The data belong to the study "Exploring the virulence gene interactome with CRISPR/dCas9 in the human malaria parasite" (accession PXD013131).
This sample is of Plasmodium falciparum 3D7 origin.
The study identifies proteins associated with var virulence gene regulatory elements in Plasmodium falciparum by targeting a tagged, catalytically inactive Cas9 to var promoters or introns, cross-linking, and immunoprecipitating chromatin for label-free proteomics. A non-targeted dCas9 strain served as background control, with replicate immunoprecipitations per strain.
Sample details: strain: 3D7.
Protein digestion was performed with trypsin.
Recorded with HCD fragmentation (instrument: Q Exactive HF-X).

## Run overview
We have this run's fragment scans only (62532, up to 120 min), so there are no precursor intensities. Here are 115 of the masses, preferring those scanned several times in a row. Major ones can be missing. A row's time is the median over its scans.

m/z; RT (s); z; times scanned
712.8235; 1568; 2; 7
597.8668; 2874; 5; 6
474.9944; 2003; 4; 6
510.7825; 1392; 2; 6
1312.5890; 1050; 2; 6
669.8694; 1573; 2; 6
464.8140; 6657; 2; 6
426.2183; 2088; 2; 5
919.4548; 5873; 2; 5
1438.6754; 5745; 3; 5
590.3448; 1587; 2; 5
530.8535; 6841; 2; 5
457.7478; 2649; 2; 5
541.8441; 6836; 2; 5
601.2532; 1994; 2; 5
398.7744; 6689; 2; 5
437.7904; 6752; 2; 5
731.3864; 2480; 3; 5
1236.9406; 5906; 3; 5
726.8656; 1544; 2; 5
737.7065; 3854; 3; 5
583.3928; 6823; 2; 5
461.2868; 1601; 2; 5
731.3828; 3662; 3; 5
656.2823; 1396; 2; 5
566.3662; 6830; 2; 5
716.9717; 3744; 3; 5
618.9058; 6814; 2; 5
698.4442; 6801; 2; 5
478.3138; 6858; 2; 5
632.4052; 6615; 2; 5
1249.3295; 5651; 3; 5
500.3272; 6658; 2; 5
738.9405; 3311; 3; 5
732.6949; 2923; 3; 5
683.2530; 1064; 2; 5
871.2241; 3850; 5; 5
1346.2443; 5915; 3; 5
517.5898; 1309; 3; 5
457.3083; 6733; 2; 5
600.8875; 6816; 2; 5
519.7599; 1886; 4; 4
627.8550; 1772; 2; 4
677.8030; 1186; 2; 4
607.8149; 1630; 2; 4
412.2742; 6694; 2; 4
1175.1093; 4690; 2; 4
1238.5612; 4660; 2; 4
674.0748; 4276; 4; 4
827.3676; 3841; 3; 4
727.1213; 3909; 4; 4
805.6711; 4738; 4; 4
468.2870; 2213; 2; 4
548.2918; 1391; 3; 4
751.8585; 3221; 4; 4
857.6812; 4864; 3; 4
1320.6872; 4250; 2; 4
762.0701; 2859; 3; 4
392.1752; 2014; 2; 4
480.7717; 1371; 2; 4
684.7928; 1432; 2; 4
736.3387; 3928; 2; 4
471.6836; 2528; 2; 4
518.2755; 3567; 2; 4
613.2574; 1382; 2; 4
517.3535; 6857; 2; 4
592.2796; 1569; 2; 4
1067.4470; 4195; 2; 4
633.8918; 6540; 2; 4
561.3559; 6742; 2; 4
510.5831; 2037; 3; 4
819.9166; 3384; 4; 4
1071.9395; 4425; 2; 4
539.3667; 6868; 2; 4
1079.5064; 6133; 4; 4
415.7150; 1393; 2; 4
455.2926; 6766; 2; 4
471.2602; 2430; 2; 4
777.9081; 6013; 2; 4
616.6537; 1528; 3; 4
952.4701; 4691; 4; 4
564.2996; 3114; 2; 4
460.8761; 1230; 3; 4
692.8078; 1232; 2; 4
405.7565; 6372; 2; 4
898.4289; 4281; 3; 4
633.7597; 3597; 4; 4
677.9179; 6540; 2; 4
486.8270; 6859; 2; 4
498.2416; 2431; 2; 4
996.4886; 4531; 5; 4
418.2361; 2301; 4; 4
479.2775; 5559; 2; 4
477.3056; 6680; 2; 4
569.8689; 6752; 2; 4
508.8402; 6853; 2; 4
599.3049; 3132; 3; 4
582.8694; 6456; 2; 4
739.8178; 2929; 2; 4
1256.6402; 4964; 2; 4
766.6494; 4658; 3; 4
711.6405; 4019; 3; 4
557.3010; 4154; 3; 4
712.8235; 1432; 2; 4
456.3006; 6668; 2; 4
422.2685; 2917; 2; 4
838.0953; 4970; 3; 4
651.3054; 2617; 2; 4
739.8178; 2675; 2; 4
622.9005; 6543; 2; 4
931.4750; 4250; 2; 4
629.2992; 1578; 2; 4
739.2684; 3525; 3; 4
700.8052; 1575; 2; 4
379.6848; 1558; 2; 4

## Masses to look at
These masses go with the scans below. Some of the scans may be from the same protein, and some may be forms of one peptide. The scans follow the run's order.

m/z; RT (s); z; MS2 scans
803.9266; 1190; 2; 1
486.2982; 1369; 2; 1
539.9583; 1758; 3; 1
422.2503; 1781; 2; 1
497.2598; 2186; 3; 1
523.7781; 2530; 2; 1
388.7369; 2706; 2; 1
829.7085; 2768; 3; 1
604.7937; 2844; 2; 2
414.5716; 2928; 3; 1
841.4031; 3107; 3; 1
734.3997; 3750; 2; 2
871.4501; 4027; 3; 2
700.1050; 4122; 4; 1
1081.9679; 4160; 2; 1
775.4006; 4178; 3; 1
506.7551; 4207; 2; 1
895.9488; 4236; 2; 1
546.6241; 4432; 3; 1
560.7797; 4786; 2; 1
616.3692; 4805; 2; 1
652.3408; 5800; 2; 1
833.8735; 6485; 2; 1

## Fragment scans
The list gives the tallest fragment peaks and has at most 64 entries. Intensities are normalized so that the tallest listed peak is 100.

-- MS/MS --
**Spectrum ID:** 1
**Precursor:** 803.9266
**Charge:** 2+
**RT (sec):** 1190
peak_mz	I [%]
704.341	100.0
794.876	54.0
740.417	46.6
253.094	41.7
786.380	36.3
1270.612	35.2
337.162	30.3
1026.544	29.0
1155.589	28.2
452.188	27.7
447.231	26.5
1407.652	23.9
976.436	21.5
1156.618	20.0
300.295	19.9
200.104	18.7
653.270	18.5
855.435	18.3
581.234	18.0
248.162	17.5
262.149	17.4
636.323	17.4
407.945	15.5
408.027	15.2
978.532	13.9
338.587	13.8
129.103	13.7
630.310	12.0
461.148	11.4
Suggested sequence: none found

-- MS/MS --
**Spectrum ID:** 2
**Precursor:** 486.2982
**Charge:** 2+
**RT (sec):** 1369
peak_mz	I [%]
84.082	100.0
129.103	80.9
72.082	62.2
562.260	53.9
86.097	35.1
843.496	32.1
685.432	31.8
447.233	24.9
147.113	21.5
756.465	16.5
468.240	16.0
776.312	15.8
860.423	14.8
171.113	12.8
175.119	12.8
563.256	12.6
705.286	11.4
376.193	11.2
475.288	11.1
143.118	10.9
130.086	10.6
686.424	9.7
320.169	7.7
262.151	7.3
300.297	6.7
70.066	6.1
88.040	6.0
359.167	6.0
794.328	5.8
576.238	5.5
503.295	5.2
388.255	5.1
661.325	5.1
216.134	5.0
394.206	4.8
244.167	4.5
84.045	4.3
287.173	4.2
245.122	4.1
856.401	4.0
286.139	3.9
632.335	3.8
Suggested sequence: KSAPISAGIK [near certain]
Peak assignments: 147.113 y1, 388.255 y4, 475.288 y5, 685.432 y7, 756.465 y8, 843.496 y9, 216.134 b2, 287.173 b3, 129.103 y1-H2O, 130.086 y1-NH3, 70.066 immonium P, 84.082 immonium K-NH3, 86.097 immonium L/I

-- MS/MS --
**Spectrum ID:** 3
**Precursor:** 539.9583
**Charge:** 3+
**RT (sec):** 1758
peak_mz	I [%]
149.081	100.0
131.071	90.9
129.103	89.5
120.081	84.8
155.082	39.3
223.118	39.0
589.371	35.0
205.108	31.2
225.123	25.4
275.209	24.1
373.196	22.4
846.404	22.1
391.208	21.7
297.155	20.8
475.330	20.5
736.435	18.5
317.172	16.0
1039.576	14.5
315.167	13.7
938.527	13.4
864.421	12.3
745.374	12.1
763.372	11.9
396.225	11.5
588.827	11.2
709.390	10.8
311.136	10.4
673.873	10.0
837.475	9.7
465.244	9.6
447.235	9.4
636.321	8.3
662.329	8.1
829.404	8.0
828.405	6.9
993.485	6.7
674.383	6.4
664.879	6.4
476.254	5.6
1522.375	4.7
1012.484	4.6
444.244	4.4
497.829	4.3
Suggested sequence: EAAGIHTTTFNSIKK [near certain]
Peak assignments: 275.209 y2, 475.330 y4, 589.371 y5, 736.435 y6, 837.475 y7, 938.527 y8, 1039.576 y9, 588.827 y10^2+, 673.873 y12^2+, 709.390 y13^2+, 129.103 y1-H2O, 664.879 y12-H2O^2+, 311.136 b4-H2O, 662.329 b7-H2O, 763.372 b8-H2O, 864.421 b9-H2O, 297.155 NSI-H2O internal, 315.167 NSI internal, 120.081 immonium F

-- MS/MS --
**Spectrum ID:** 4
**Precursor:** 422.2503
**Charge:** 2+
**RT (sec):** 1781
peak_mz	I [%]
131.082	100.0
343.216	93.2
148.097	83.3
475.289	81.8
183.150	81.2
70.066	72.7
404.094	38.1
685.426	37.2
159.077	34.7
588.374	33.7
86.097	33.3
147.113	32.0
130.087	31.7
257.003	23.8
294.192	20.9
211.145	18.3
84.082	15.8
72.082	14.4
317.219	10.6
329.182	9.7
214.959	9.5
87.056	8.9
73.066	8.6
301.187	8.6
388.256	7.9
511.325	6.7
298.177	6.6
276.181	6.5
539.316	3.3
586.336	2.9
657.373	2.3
Relative to scan 2, this peptide measures about 128.10 Da lighter. The peaks in common include that scan's y1, y4, y5 and y7. Shifted by that mass: that scan's b3 to 159.077 (b2 here).
Suggested sequence: SAPISAGIK [near certain]
Peak assignments: 147.113 y1, 317.219 y3, 388.256 y4, 475.289 y5, 588.374 y6, 685.426 y7, 343.216 y7^2+, 159.077 b2, 130.087 y1-NH3, 131.082 a2, 183.150 PI-CO internal, 211.145 PI internal, 298.177 PIS internal, 329.182 ISAG internal, 70.066 immonium P, 84.082 immonium K-NH3, 86.097 immonium L/I

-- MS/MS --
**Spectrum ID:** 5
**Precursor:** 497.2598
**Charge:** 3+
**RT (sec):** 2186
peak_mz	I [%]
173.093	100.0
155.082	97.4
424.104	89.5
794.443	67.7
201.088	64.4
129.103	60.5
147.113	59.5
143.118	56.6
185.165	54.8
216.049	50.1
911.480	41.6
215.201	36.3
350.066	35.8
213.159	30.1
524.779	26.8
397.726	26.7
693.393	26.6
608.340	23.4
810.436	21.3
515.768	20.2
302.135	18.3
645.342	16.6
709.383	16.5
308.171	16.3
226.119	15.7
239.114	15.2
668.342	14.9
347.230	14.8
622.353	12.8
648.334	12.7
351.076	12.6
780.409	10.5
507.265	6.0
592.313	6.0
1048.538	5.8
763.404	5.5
Relative to scan 3, the neutral mass is about 128.10 Da lighter. Shifted by that mass: scan 3's y2 to 147.113 (y1 here), y4 to 347.230 (y3 here), y6 to 608.340 (y5 here), y7 to 709.383 (y6 here), y8 to 810.436 (y7 here).
Suggested sequence: EAAGIHTTTFNSIK [near certain]
Peak assignments: 147.113 y1, 347.230 y3, 608.340 y5, 709.383 y6, 810.436 y7, 911.480 y8, 1048.538 y9, 524.779 y9^2+, 645.342 y12^2+, 201.088 b2, 129.103 y1-H2O, 515.768 y9-H2O^2+, 173.093 a2, 308.171 GIH internal

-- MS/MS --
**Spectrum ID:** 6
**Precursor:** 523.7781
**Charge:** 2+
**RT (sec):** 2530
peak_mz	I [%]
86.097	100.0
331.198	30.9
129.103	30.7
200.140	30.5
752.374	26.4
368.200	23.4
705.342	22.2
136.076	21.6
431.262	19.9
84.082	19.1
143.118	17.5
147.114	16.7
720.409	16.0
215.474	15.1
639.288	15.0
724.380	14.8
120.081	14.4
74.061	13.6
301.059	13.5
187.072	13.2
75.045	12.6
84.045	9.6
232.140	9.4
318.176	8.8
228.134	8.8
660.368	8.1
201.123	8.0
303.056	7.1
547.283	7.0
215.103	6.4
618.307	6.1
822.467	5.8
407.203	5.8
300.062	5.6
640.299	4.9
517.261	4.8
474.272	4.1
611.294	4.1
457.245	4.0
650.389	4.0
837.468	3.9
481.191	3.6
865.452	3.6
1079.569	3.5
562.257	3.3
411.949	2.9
Suggested sequence: unassigned

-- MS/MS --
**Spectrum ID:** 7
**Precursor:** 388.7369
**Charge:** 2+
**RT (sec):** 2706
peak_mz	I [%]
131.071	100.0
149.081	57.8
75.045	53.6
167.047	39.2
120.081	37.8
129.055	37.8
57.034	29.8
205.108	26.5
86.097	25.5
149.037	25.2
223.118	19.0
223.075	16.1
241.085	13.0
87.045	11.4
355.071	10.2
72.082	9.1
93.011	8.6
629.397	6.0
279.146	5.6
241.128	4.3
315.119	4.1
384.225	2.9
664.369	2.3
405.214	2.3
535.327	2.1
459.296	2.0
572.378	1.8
Suggested sequence: FGLNVVK [very likely]
Peak assignments: 459.296 y4, 572.378 y5, 629.397 y6, 72.082 immonium V, 86.097 immonium L/I, 120.081 immonium F

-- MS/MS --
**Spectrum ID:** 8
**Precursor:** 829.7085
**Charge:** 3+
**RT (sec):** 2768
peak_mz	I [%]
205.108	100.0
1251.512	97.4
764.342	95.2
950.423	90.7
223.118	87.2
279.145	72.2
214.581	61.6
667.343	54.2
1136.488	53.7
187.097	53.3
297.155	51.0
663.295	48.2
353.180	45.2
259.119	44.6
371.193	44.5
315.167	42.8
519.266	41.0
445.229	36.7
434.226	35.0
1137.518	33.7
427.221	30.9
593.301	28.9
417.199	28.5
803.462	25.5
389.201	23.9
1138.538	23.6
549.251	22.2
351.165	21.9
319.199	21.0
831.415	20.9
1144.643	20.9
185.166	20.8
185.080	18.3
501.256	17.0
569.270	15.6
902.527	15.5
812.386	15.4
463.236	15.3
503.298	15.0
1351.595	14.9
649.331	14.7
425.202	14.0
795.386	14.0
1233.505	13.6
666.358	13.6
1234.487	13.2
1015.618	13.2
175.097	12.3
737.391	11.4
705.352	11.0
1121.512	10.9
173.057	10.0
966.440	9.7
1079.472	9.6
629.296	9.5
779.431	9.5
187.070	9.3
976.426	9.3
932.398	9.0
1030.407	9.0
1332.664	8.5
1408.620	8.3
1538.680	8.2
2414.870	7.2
Suggested sequence: VFKQYANDNGVDGEWTNDDATK [likely]
Peak assignments: 319.199 y3, 434.226 y4, 549.251 y5, 663.295 y6, 764.342 y7, 950.423 y8, 1079.472 y9, 1136.488 y10, 1251.512 y11, 503.298 b4, 666.358 b5, 569.270 b10^2+, 417.199 y4-NH3, 1233.505 y11-H2O, 1234.487 y11-NH3, 649.331 b5-NH3

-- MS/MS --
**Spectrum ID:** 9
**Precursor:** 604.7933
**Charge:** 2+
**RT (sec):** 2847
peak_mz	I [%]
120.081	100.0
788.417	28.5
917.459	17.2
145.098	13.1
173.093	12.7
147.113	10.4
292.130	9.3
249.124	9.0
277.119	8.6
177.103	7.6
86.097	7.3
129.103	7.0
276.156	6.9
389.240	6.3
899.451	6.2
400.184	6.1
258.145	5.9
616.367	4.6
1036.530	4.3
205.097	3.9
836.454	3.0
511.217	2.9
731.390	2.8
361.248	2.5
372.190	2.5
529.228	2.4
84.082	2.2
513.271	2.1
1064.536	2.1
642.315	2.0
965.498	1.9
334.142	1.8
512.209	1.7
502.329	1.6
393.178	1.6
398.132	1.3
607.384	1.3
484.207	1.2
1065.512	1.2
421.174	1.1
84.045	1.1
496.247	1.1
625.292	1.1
Suggested sequence: FSGENSPTLEK [very likely]
Peak assignments: 147.113 y1, 276.156 y2, 389.240 y3, 788.417 y7, 917.459 y8, 292.130 b3, 421.174 b4, 129.103 y1-H2O, 258.145 y2-H2O, 899.451 y8-H2O, 393.178 a4, 400.184 NSPT internal, 84.045 immonium E-H2O, 84.082 immonium K-NH3, 86.097 immonium L/I, 120.081 immonium F

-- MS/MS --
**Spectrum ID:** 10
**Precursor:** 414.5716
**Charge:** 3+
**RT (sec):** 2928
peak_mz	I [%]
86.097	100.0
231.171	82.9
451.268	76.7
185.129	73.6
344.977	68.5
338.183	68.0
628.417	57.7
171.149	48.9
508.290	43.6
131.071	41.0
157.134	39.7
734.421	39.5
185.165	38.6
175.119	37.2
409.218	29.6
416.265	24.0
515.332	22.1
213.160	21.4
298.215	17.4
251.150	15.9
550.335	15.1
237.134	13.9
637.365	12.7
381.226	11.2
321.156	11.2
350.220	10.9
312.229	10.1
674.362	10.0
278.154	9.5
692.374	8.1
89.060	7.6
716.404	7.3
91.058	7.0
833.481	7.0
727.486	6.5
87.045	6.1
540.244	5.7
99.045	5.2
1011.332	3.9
Suggested sequence: ASLHVPSVLYR [near certain]
Peak assignments: 175.119 y1, 338.183 y2, 451.268 y3, 550.335 y4, 637.365 y5, 734.421 y6, 833.481 y7, 409.218 b4, 508.290 b5, 692.374 b7, 321.156 y2-NH3, 716.404 y6-H2O, 674.362 b7-H2O, 381.226 a4, 185.165 VL-CO internal, 213.160 VL internal, 237.134 HV internal, 251.150 LH internal, 350.220 LHV internal, 86.097 immonium L/I

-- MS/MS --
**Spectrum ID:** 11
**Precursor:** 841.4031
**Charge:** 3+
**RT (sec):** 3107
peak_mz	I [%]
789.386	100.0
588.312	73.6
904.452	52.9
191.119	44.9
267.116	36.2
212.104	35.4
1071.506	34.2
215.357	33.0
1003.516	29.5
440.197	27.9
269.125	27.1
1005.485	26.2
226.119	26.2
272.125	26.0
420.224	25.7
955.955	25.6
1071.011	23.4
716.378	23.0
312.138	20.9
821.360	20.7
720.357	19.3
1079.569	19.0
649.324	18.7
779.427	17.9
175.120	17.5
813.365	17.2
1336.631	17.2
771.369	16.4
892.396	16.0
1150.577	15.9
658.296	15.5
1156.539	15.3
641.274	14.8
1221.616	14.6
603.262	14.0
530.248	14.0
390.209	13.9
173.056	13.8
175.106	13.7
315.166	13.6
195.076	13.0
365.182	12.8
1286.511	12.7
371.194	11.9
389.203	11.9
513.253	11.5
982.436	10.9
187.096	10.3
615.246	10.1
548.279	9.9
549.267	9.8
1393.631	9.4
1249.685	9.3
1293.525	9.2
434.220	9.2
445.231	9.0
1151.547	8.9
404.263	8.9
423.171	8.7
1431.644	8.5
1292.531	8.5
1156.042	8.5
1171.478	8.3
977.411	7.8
Suggested sequence: NPGIMVGMEEKDAFVGDEAQTKR [near certain]
Peak assignments: 175.120 y1, 404.263 y3, 904.452 y8, 1003.516 y9, 1150.577 y10, 1221.616 y11, 1336.631 y12, 955.955 y17^2+, 1005.485 y18^2+, 1071.011 y19^2+, 1156.042 y21^2+, 212.104 b2, 269.125 b3, 513.253 b5, 195.076 b2-NH3, 365.182 b4-NH3, 272.125 VGD internal, 315.166 KDA internal, 1071.506 y19^2+ iso1, 1156.539 y21^2+ iso1

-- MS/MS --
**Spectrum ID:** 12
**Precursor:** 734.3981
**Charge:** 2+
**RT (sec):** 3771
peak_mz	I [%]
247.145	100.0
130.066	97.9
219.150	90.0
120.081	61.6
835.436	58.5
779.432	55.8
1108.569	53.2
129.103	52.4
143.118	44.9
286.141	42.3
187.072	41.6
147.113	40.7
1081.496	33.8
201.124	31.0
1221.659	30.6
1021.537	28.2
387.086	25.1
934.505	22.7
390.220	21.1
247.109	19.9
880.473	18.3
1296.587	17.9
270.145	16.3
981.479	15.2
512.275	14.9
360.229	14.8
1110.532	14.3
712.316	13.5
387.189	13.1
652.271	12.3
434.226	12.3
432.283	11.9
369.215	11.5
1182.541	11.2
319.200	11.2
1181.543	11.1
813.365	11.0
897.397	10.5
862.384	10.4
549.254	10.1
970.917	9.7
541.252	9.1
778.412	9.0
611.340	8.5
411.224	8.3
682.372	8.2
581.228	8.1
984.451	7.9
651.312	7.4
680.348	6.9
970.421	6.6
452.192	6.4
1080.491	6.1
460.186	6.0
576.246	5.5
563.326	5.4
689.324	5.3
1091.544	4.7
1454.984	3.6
Suggested sequence: VFLSSVGSQMTAIK [near certain]
Peak assignments: 147.113 y1, 432.283 y4, 563.326 y5, 778.412 y7, 835.436 y8, 934.505 y9, 1021.537 y10, 1108.569 y11, 1221.659 y12, 247.145 b2, 360.229 b3, 129.103 y1-H2O, 1091.544 y11-NH3, 219.150 a2, 201.124 LS internal, 120.081 immonium F

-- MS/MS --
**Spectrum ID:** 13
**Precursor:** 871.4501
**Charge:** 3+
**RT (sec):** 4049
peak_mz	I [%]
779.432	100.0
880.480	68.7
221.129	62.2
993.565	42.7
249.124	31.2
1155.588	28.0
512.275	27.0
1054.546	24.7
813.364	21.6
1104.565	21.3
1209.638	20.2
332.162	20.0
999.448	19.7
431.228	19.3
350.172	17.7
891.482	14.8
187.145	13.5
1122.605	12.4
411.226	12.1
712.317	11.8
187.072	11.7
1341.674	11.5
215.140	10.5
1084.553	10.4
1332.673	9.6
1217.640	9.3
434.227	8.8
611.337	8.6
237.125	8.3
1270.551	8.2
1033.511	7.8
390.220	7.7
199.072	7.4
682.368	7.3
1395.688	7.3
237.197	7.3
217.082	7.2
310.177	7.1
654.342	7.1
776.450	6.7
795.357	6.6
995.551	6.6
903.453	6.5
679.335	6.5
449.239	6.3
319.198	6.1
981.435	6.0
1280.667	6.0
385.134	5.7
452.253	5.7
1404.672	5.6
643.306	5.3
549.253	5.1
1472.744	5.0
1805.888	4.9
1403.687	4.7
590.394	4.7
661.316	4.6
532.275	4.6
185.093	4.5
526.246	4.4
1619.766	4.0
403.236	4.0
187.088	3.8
Suggested sequence: TFTVTEKPEAIDASELTPAVTTYK [likely]
Peak assignments: 310.177 y2, 411.226 y3, 512.275 y4, 611.337 y5, 682.368 y6, 779.432 y7, 390.220 y7^2+, 880.480 y8, 993.565 y9, 1122.605 y10, 1209.638 y11, 1280.667 y12, 1395.688 y13, 1805.888 y17, 903.453 y17^2+, 249.124 b2, 350.172 b3, 449.239 b4, 679.335 b6, 1033.511 b9, 1104.565 b10, 1217.640 b11, 1332.673 b12, 1403.687 b13, 1619.766 b15, 332.162 b3-H2O, 431.228 b4-H2O, 532.275 b5-H2O, 661.316 b6-H2O, 1472.744 b14-H2O, 221.129 a2, 187.072 DA internal, 187.145 LT-CO internal, 199.072 SE-H2O internal, 215.140 LT internal, 217.082 SE internal

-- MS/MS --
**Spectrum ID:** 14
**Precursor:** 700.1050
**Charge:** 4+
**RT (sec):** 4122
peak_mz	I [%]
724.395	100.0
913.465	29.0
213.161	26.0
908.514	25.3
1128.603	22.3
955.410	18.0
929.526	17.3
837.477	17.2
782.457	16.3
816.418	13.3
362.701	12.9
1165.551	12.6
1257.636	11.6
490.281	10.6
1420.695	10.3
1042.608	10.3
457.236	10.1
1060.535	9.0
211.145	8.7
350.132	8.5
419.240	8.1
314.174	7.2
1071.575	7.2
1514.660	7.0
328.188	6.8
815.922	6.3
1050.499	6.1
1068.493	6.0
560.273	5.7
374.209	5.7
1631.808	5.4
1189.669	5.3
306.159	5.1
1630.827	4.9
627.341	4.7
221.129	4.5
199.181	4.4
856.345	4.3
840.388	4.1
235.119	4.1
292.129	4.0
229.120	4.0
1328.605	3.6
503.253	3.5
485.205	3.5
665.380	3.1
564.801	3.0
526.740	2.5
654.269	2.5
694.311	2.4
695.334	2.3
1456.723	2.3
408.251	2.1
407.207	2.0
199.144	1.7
Suggested sequence: VLDSGDGVSHTVPIYEGYALPHAIMR [near certain]
Peak assignments: 306.159 y2, 419.240 y3, 490.281 y4, 627.341 y5, 314.174 y5^2+, 724.395 y6, 362.701 y6^2+, 837.477 y7, 908.514 y8, 1071.575 y9, 1128.603 y10, 564.801 y10^2+, 1257.636 y11, 1420.695 y12, 1630.827 y14, 815.922 y14^2+, 213.161 b2, 328.188 b3, 1068.493 b11, 1050.499 b11-H2O, 211.145 PI internal, 229.120 LD internal, 235.119 PH internal, 292.129 GYA internal, 350.132 YEG internal, 374.209 PIY internal, 503.253 PIYE internal, 560.273 PIYEG internal

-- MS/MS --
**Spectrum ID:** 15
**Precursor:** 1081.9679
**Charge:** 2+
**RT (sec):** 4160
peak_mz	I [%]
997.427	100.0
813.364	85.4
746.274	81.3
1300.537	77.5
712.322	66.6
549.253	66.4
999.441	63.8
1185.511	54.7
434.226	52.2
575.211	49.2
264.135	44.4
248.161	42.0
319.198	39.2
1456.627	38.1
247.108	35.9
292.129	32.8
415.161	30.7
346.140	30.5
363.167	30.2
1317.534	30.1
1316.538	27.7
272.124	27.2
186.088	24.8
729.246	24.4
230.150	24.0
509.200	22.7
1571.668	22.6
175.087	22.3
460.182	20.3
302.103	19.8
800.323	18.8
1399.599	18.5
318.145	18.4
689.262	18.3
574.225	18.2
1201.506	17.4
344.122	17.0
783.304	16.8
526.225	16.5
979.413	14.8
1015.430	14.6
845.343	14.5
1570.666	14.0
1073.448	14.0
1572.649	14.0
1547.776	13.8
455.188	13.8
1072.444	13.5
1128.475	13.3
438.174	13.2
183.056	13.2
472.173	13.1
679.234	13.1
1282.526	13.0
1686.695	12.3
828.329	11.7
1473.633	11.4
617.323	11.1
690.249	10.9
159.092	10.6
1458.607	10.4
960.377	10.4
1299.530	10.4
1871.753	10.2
Suggested sequence: not identified

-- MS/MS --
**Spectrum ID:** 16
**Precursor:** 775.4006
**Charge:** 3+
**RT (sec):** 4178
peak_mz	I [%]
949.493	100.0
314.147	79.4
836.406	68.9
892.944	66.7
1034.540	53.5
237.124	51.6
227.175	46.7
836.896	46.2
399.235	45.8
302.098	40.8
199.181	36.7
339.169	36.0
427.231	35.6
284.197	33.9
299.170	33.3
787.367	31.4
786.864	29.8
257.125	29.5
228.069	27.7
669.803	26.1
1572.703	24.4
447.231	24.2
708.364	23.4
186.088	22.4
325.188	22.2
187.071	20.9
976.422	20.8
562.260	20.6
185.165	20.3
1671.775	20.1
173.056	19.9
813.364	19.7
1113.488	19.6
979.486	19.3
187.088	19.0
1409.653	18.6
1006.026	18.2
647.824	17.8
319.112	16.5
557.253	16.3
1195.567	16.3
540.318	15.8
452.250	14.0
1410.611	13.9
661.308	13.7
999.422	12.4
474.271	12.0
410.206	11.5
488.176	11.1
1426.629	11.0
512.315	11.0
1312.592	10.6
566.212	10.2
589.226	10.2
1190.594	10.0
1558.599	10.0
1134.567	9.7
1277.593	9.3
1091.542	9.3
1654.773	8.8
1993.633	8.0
Suggested sequence: GAQGIIIVYDVTDRDSFNNVK [near certain]
Peak assignments: 474.271 y4, 708.364 y6, 979.486 y8, 1195.567 y10, 647.824 y11^2+, 1409.653 y12, 1572.703 y13, 786.864 y13^2+, 1671.775 y14, 836.406 y14^2+, 892.944 y15^2+, 949.493 y16^2+, 1006.026 y17^2+, 1034.540 y18^2+, 257.125 b3, 314.147 b4, 427.231 b5, 540.318 b6, 1277.593 y11-NH3, 1654.773 y14-NH3, 410.206 b5-NH3, 399.235 a5, 512.315 a6, 186.088 QG internal, 199.181 II-CO internal, 227.175 II internal, 284.197 GII internal, 299.170 QGI internal, 787.367 y13^2+ iso1

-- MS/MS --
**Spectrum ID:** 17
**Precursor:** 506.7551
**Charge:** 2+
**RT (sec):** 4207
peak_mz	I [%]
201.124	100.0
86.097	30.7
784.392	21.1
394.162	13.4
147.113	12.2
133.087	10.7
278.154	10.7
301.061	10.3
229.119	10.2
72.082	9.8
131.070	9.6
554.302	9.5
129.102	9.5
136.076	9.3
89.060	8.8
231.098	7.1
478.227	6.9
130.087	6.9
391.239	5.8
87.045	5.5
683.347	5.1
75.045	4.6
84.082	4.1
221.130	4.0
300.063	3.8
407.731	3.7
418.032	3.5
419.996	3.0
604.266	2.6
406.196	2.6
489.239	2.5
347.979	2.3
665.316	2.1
Suggested sequence: DLTEYLMK [near certain]
Peak assignments: 147.113 y1, 278.154 y2, 391.239 y3, 554.302 y4, 683.347 y5, 784.392 y6, 229.119 b2, 129.102 y1-H2O, 130.087 y1-NH3, 604.266 b5-H2O, 201.124 a2, 231.098 TE internal, 394.162 TEY internal, 406.196 EYL internal, 84.082 immonium K-NH3, 86.097 immonium L/I, 136.076 immonium Y

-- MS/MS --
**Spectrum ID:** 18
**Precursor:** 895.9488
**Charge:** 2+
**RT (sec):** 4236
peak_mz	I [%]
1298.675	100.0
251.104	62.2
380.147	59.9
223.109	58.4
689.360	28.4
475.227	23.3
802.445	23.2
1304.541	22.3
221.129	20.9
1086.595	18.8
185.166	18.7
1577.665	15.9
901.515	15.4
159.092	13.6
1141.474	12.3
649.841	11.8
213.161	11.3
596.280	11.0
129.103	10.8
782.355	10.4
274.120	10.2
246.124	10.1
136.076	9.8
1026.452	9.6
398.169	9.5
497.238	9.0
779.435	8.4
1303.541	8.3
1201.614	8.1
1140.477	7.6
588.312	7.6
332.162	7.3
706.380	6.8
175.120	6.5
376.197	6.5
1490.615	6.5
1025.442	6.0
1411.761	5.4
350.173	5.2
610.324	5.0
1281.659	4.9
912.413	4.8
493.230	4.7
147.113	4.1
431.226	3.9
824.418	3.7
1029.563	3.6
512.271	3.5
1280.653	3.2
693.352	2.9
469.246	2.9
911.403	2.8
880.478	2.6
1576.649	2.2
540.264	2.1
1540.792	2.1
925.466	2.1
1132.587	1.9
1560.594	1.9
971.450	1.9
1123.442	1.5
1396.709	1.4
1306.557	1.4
Suggested sequence: SYELPDGNIITVGNE[+14.0157]R [long shot]
Peak assignments: 175.120 y1, 588.312 y5, 689.360 y6, 802.445 y7, 1029.563 y9, 1086.595 y10, 1201.614 y11, 1298.675 y12, 649.841 y12^2+, 1411.761 y13, 706.380 y13^2+, 1540.792 y14, 251.104 b2, 380.147 b3, 493.230 b4, 1280.653 y12-H2O, 1281.659 y12-NH3, 971.450 b9-H2O, 223.109 a2, 497.238 PDGNI internal, 610.324 PDGNII internal, 136.076 immonium Y

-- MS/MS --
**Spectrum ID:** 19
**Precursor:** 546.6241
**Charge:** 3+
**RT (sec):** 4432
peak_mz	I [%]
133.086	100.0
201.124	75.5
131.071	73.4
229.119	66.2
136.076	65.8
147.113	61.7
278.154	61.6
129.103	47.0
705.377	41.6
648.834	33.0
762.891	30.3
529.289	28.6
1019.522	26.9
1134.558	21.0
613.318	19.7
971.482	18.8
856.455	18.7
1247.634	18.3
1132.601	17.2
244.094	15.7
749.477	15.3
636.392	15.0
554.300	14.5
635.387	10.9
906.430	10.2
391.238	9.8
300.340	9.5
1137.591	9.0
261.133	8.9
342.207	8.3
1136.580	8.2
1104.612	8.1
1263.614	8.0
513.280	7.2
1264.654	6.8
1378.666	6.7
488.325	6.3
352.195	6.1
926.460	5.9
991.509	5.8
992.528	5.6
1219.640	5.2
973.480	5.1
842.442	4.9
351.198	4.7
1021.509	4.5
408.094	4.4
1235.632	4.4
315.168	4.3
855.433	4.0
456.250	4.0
Relative to scan 17, this peptide measures about 625.35 Da heavier. Recurring here: that scan's y1, y2, y3 and y4.
Suggested sequence: LDLAGRDLTEYLMK [near certain]
Peak assignments: 147.113 y1, 278.154 y2, 391.238 y3, 554.300 y4, 613.318 y10^2+, 648.834 y11^2+, 705.377 y12^2+, 762.891 y13^2+, 229.119 b2, 342.207 b3, 1247.634 b11, 129.103 y1-H2O, 201.124 a2, 1219.640 a11, 136.076 immonium Y

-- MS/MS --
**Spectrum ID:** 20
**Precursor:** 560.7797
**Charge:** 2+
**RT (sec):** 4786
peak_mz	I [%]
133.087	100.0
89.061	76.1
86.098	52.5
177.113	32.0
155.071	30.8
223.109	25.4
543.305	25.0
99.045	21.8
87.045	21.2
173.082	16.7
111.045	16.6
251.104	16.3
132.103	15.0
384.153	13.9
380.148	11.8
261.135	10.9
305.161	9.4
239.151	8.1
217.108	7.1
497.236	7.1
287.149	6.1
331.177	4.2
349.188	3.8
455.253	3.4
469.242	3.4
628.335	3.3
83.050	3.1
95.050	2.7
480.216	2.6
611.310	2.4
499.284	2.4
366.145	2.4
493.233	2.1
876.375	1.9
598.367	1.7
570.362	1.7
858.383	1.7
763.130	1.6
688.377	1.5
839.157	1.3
Suggested sequence: SYELPDGNII [likely]
Peak assignments: 132.103 y1, 628.335 y6, 251.104 b2, 380.148 b3, 493.233 b4, 876.375 b8, 611.310 y6-NH3, 223.109 a2, 384.153 PDGN internal, 497.236 PDGNI internal, 86.098 immonium L/I

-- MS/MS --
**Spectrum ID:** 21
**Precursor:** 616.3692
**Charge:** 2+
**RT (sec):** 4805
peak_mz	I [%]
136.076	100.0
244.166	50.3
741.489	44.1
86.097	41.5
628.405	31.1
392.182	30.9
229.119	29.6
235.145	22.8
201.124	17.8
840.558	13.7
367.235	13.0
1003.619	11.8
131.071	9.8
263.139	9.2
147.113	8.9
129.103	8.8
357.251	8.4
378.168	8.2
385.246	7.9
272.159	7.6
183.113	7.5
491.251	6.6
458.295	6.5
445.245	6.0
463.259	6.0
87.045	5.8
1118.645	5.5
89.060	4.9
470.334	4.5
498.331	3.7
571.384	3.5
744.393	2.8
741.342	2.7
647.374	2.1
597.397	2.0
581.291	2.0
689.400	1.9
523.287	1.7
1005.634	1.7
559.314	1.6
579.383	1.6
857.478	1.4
Suggested sequence: LDYVLGLTLPK [near certain]
Peak assignments: 147.113 y1, 244.166 y2, 357.251 y3, 458.295 y4, 571.384 y5, 628.405 y6, 741.489 y7, 840.558 y8, 1003.619 y9, 1118.645 y10, 229.119 b2, 392.182 b3, 491.251 b4, 129.103 y1-H2O, 857.478 b8-H2O, 201.124 a2, 463.259 a4, 235.145 YV-CO internal, 263.139 YV internal, 272.159 GLT internal, 378.168 DYV internal, 385.246 LGLT internal, 86.097 immonium L/I, 136.076 immonium Y

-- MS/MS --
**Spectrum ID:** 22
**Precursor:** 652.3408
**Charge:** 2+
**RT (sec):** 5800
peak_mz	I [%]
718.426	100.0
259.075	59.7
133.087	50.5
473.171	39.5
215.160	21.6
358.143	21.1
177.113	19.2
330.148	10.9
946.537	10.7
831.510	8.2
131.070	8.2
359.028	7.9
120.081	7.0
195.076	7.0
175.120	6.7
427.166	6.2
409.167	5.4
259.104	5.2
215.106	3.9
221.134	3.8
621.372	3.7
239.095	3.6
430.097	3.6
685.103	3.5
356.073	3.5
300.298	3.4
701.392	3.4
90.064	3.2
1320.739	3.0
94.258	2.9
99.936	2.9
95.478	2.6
Suggested sequence: Q[-17.0265]M[+15.9949]VDIPSFLVR [likely]
Peak assignments: 175.120 y1, 621.372 y5, 718.426 y6, 831.510 y7, 946.537 y8, 259.075 b2, 358.143 b3, 473.171 b4, 701.392 y6-NH3, 195.076 b2-CH4SO, 330.148 a3, 120.081 immonium F

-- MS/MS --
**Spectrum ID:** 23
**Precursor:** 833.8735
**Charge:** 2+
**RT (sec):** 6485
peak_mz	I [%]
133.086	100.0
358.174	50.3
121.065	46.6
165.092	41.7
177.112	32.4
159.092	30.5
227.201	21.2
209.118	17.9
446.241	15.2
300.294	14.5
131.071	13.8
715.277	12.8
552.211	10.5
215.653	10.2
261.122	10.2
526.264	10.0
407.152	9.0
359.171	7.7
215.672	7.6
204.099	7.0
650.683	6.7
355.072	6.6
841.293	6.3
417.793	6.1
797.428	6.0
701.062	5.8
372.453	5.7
Suggested sequence: unidentified

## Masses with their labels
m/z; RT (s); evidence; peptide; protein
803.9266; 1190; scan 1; unlabelled; -
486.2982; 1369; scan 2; KSAPISAGIK; Histone H3 (C6KSV0)
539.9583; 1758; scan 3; EAAGIHTTTFNSIKK; ACT1
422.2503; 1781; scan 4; SAPISAGIK; Histone H3 (C6KSV0)
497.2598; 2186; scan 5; EAAGIHTTTFNSIK; ACT1
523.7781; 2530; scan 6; unlabelled; -
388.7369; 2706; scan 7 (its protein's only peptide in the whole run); FGLNVVK; SAP domain-containing protein, putative (C0H535) (rests on one peptide)
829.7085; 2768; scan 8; VFKQYANDNGVDGEWTNDDATK (uncertain); -
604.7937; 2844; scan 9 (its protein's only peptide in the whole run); FSGENSPTLEK; var4 (rests on one peptide)
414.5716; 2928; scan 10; ASLHVPSVLYR; RhopH3
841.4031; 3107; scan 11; NPGIMVGMEEKDAFVGDEAQTKR; ACT1
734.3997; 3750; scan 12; VFLSSVGSQMTAIK; RhopH3
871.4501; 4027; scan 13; TFTVTEKPEAIDASELTPAVTTYK (uncertain); -
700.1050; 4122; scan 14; VLDSGDGVSHTVPIYEGYALPHAIMR; ACT1
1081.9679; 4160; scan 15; unlabelled; -
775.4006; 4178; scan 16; GAQGIIIVYDVTDRDSFNNVK; Ras-related protein Rab-1B (A0A5K1K8H7)
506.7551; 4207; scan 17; DLTEYLMK; ACT1
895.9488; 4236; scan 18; SYELPDGNIITVGNE[+14.0157]R (only a guess); ACT1, if the peptide is right
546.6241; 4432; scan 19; LDLAGRDLTEYLMK; ACT1
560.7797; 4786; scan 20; SYELPDGNII (uncertain); ACT1, if the peptide is right
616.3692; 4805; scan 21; LDYVLGLTLPK; 40S ribosomal protein S9, putative (Q8I3R0)
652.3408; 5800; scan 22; Q[-17.0265]M[+15.9949]VDIPSFLVR (uncertain); 40S ribosomal protein S9, putative (Q8I3R0), if the peptide is right
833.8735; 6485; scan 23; unlabelled; -

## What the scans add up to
- Scans 2 and 4: 2 peptides of Histone H3 (PF3D7_0610400, C6KSV0). These scans cover residues 28-37 of its 136 residues.
- Scans 3, 5, 11, 14, 17 and 19: 6 peptides of Actin-1 (ACT1, Q8I4X0). These scans cover residues 41-63, 153-192 and 271-285 of its 376 residues. Scans 18 and 20 may belong here too.
- Scans 10 and 12: 2 peptides of High molecular weight rhoptry protein 3 (RhopH3, Q8I395). These scans cover residues 187-200 and 539-549 of its 897 residues.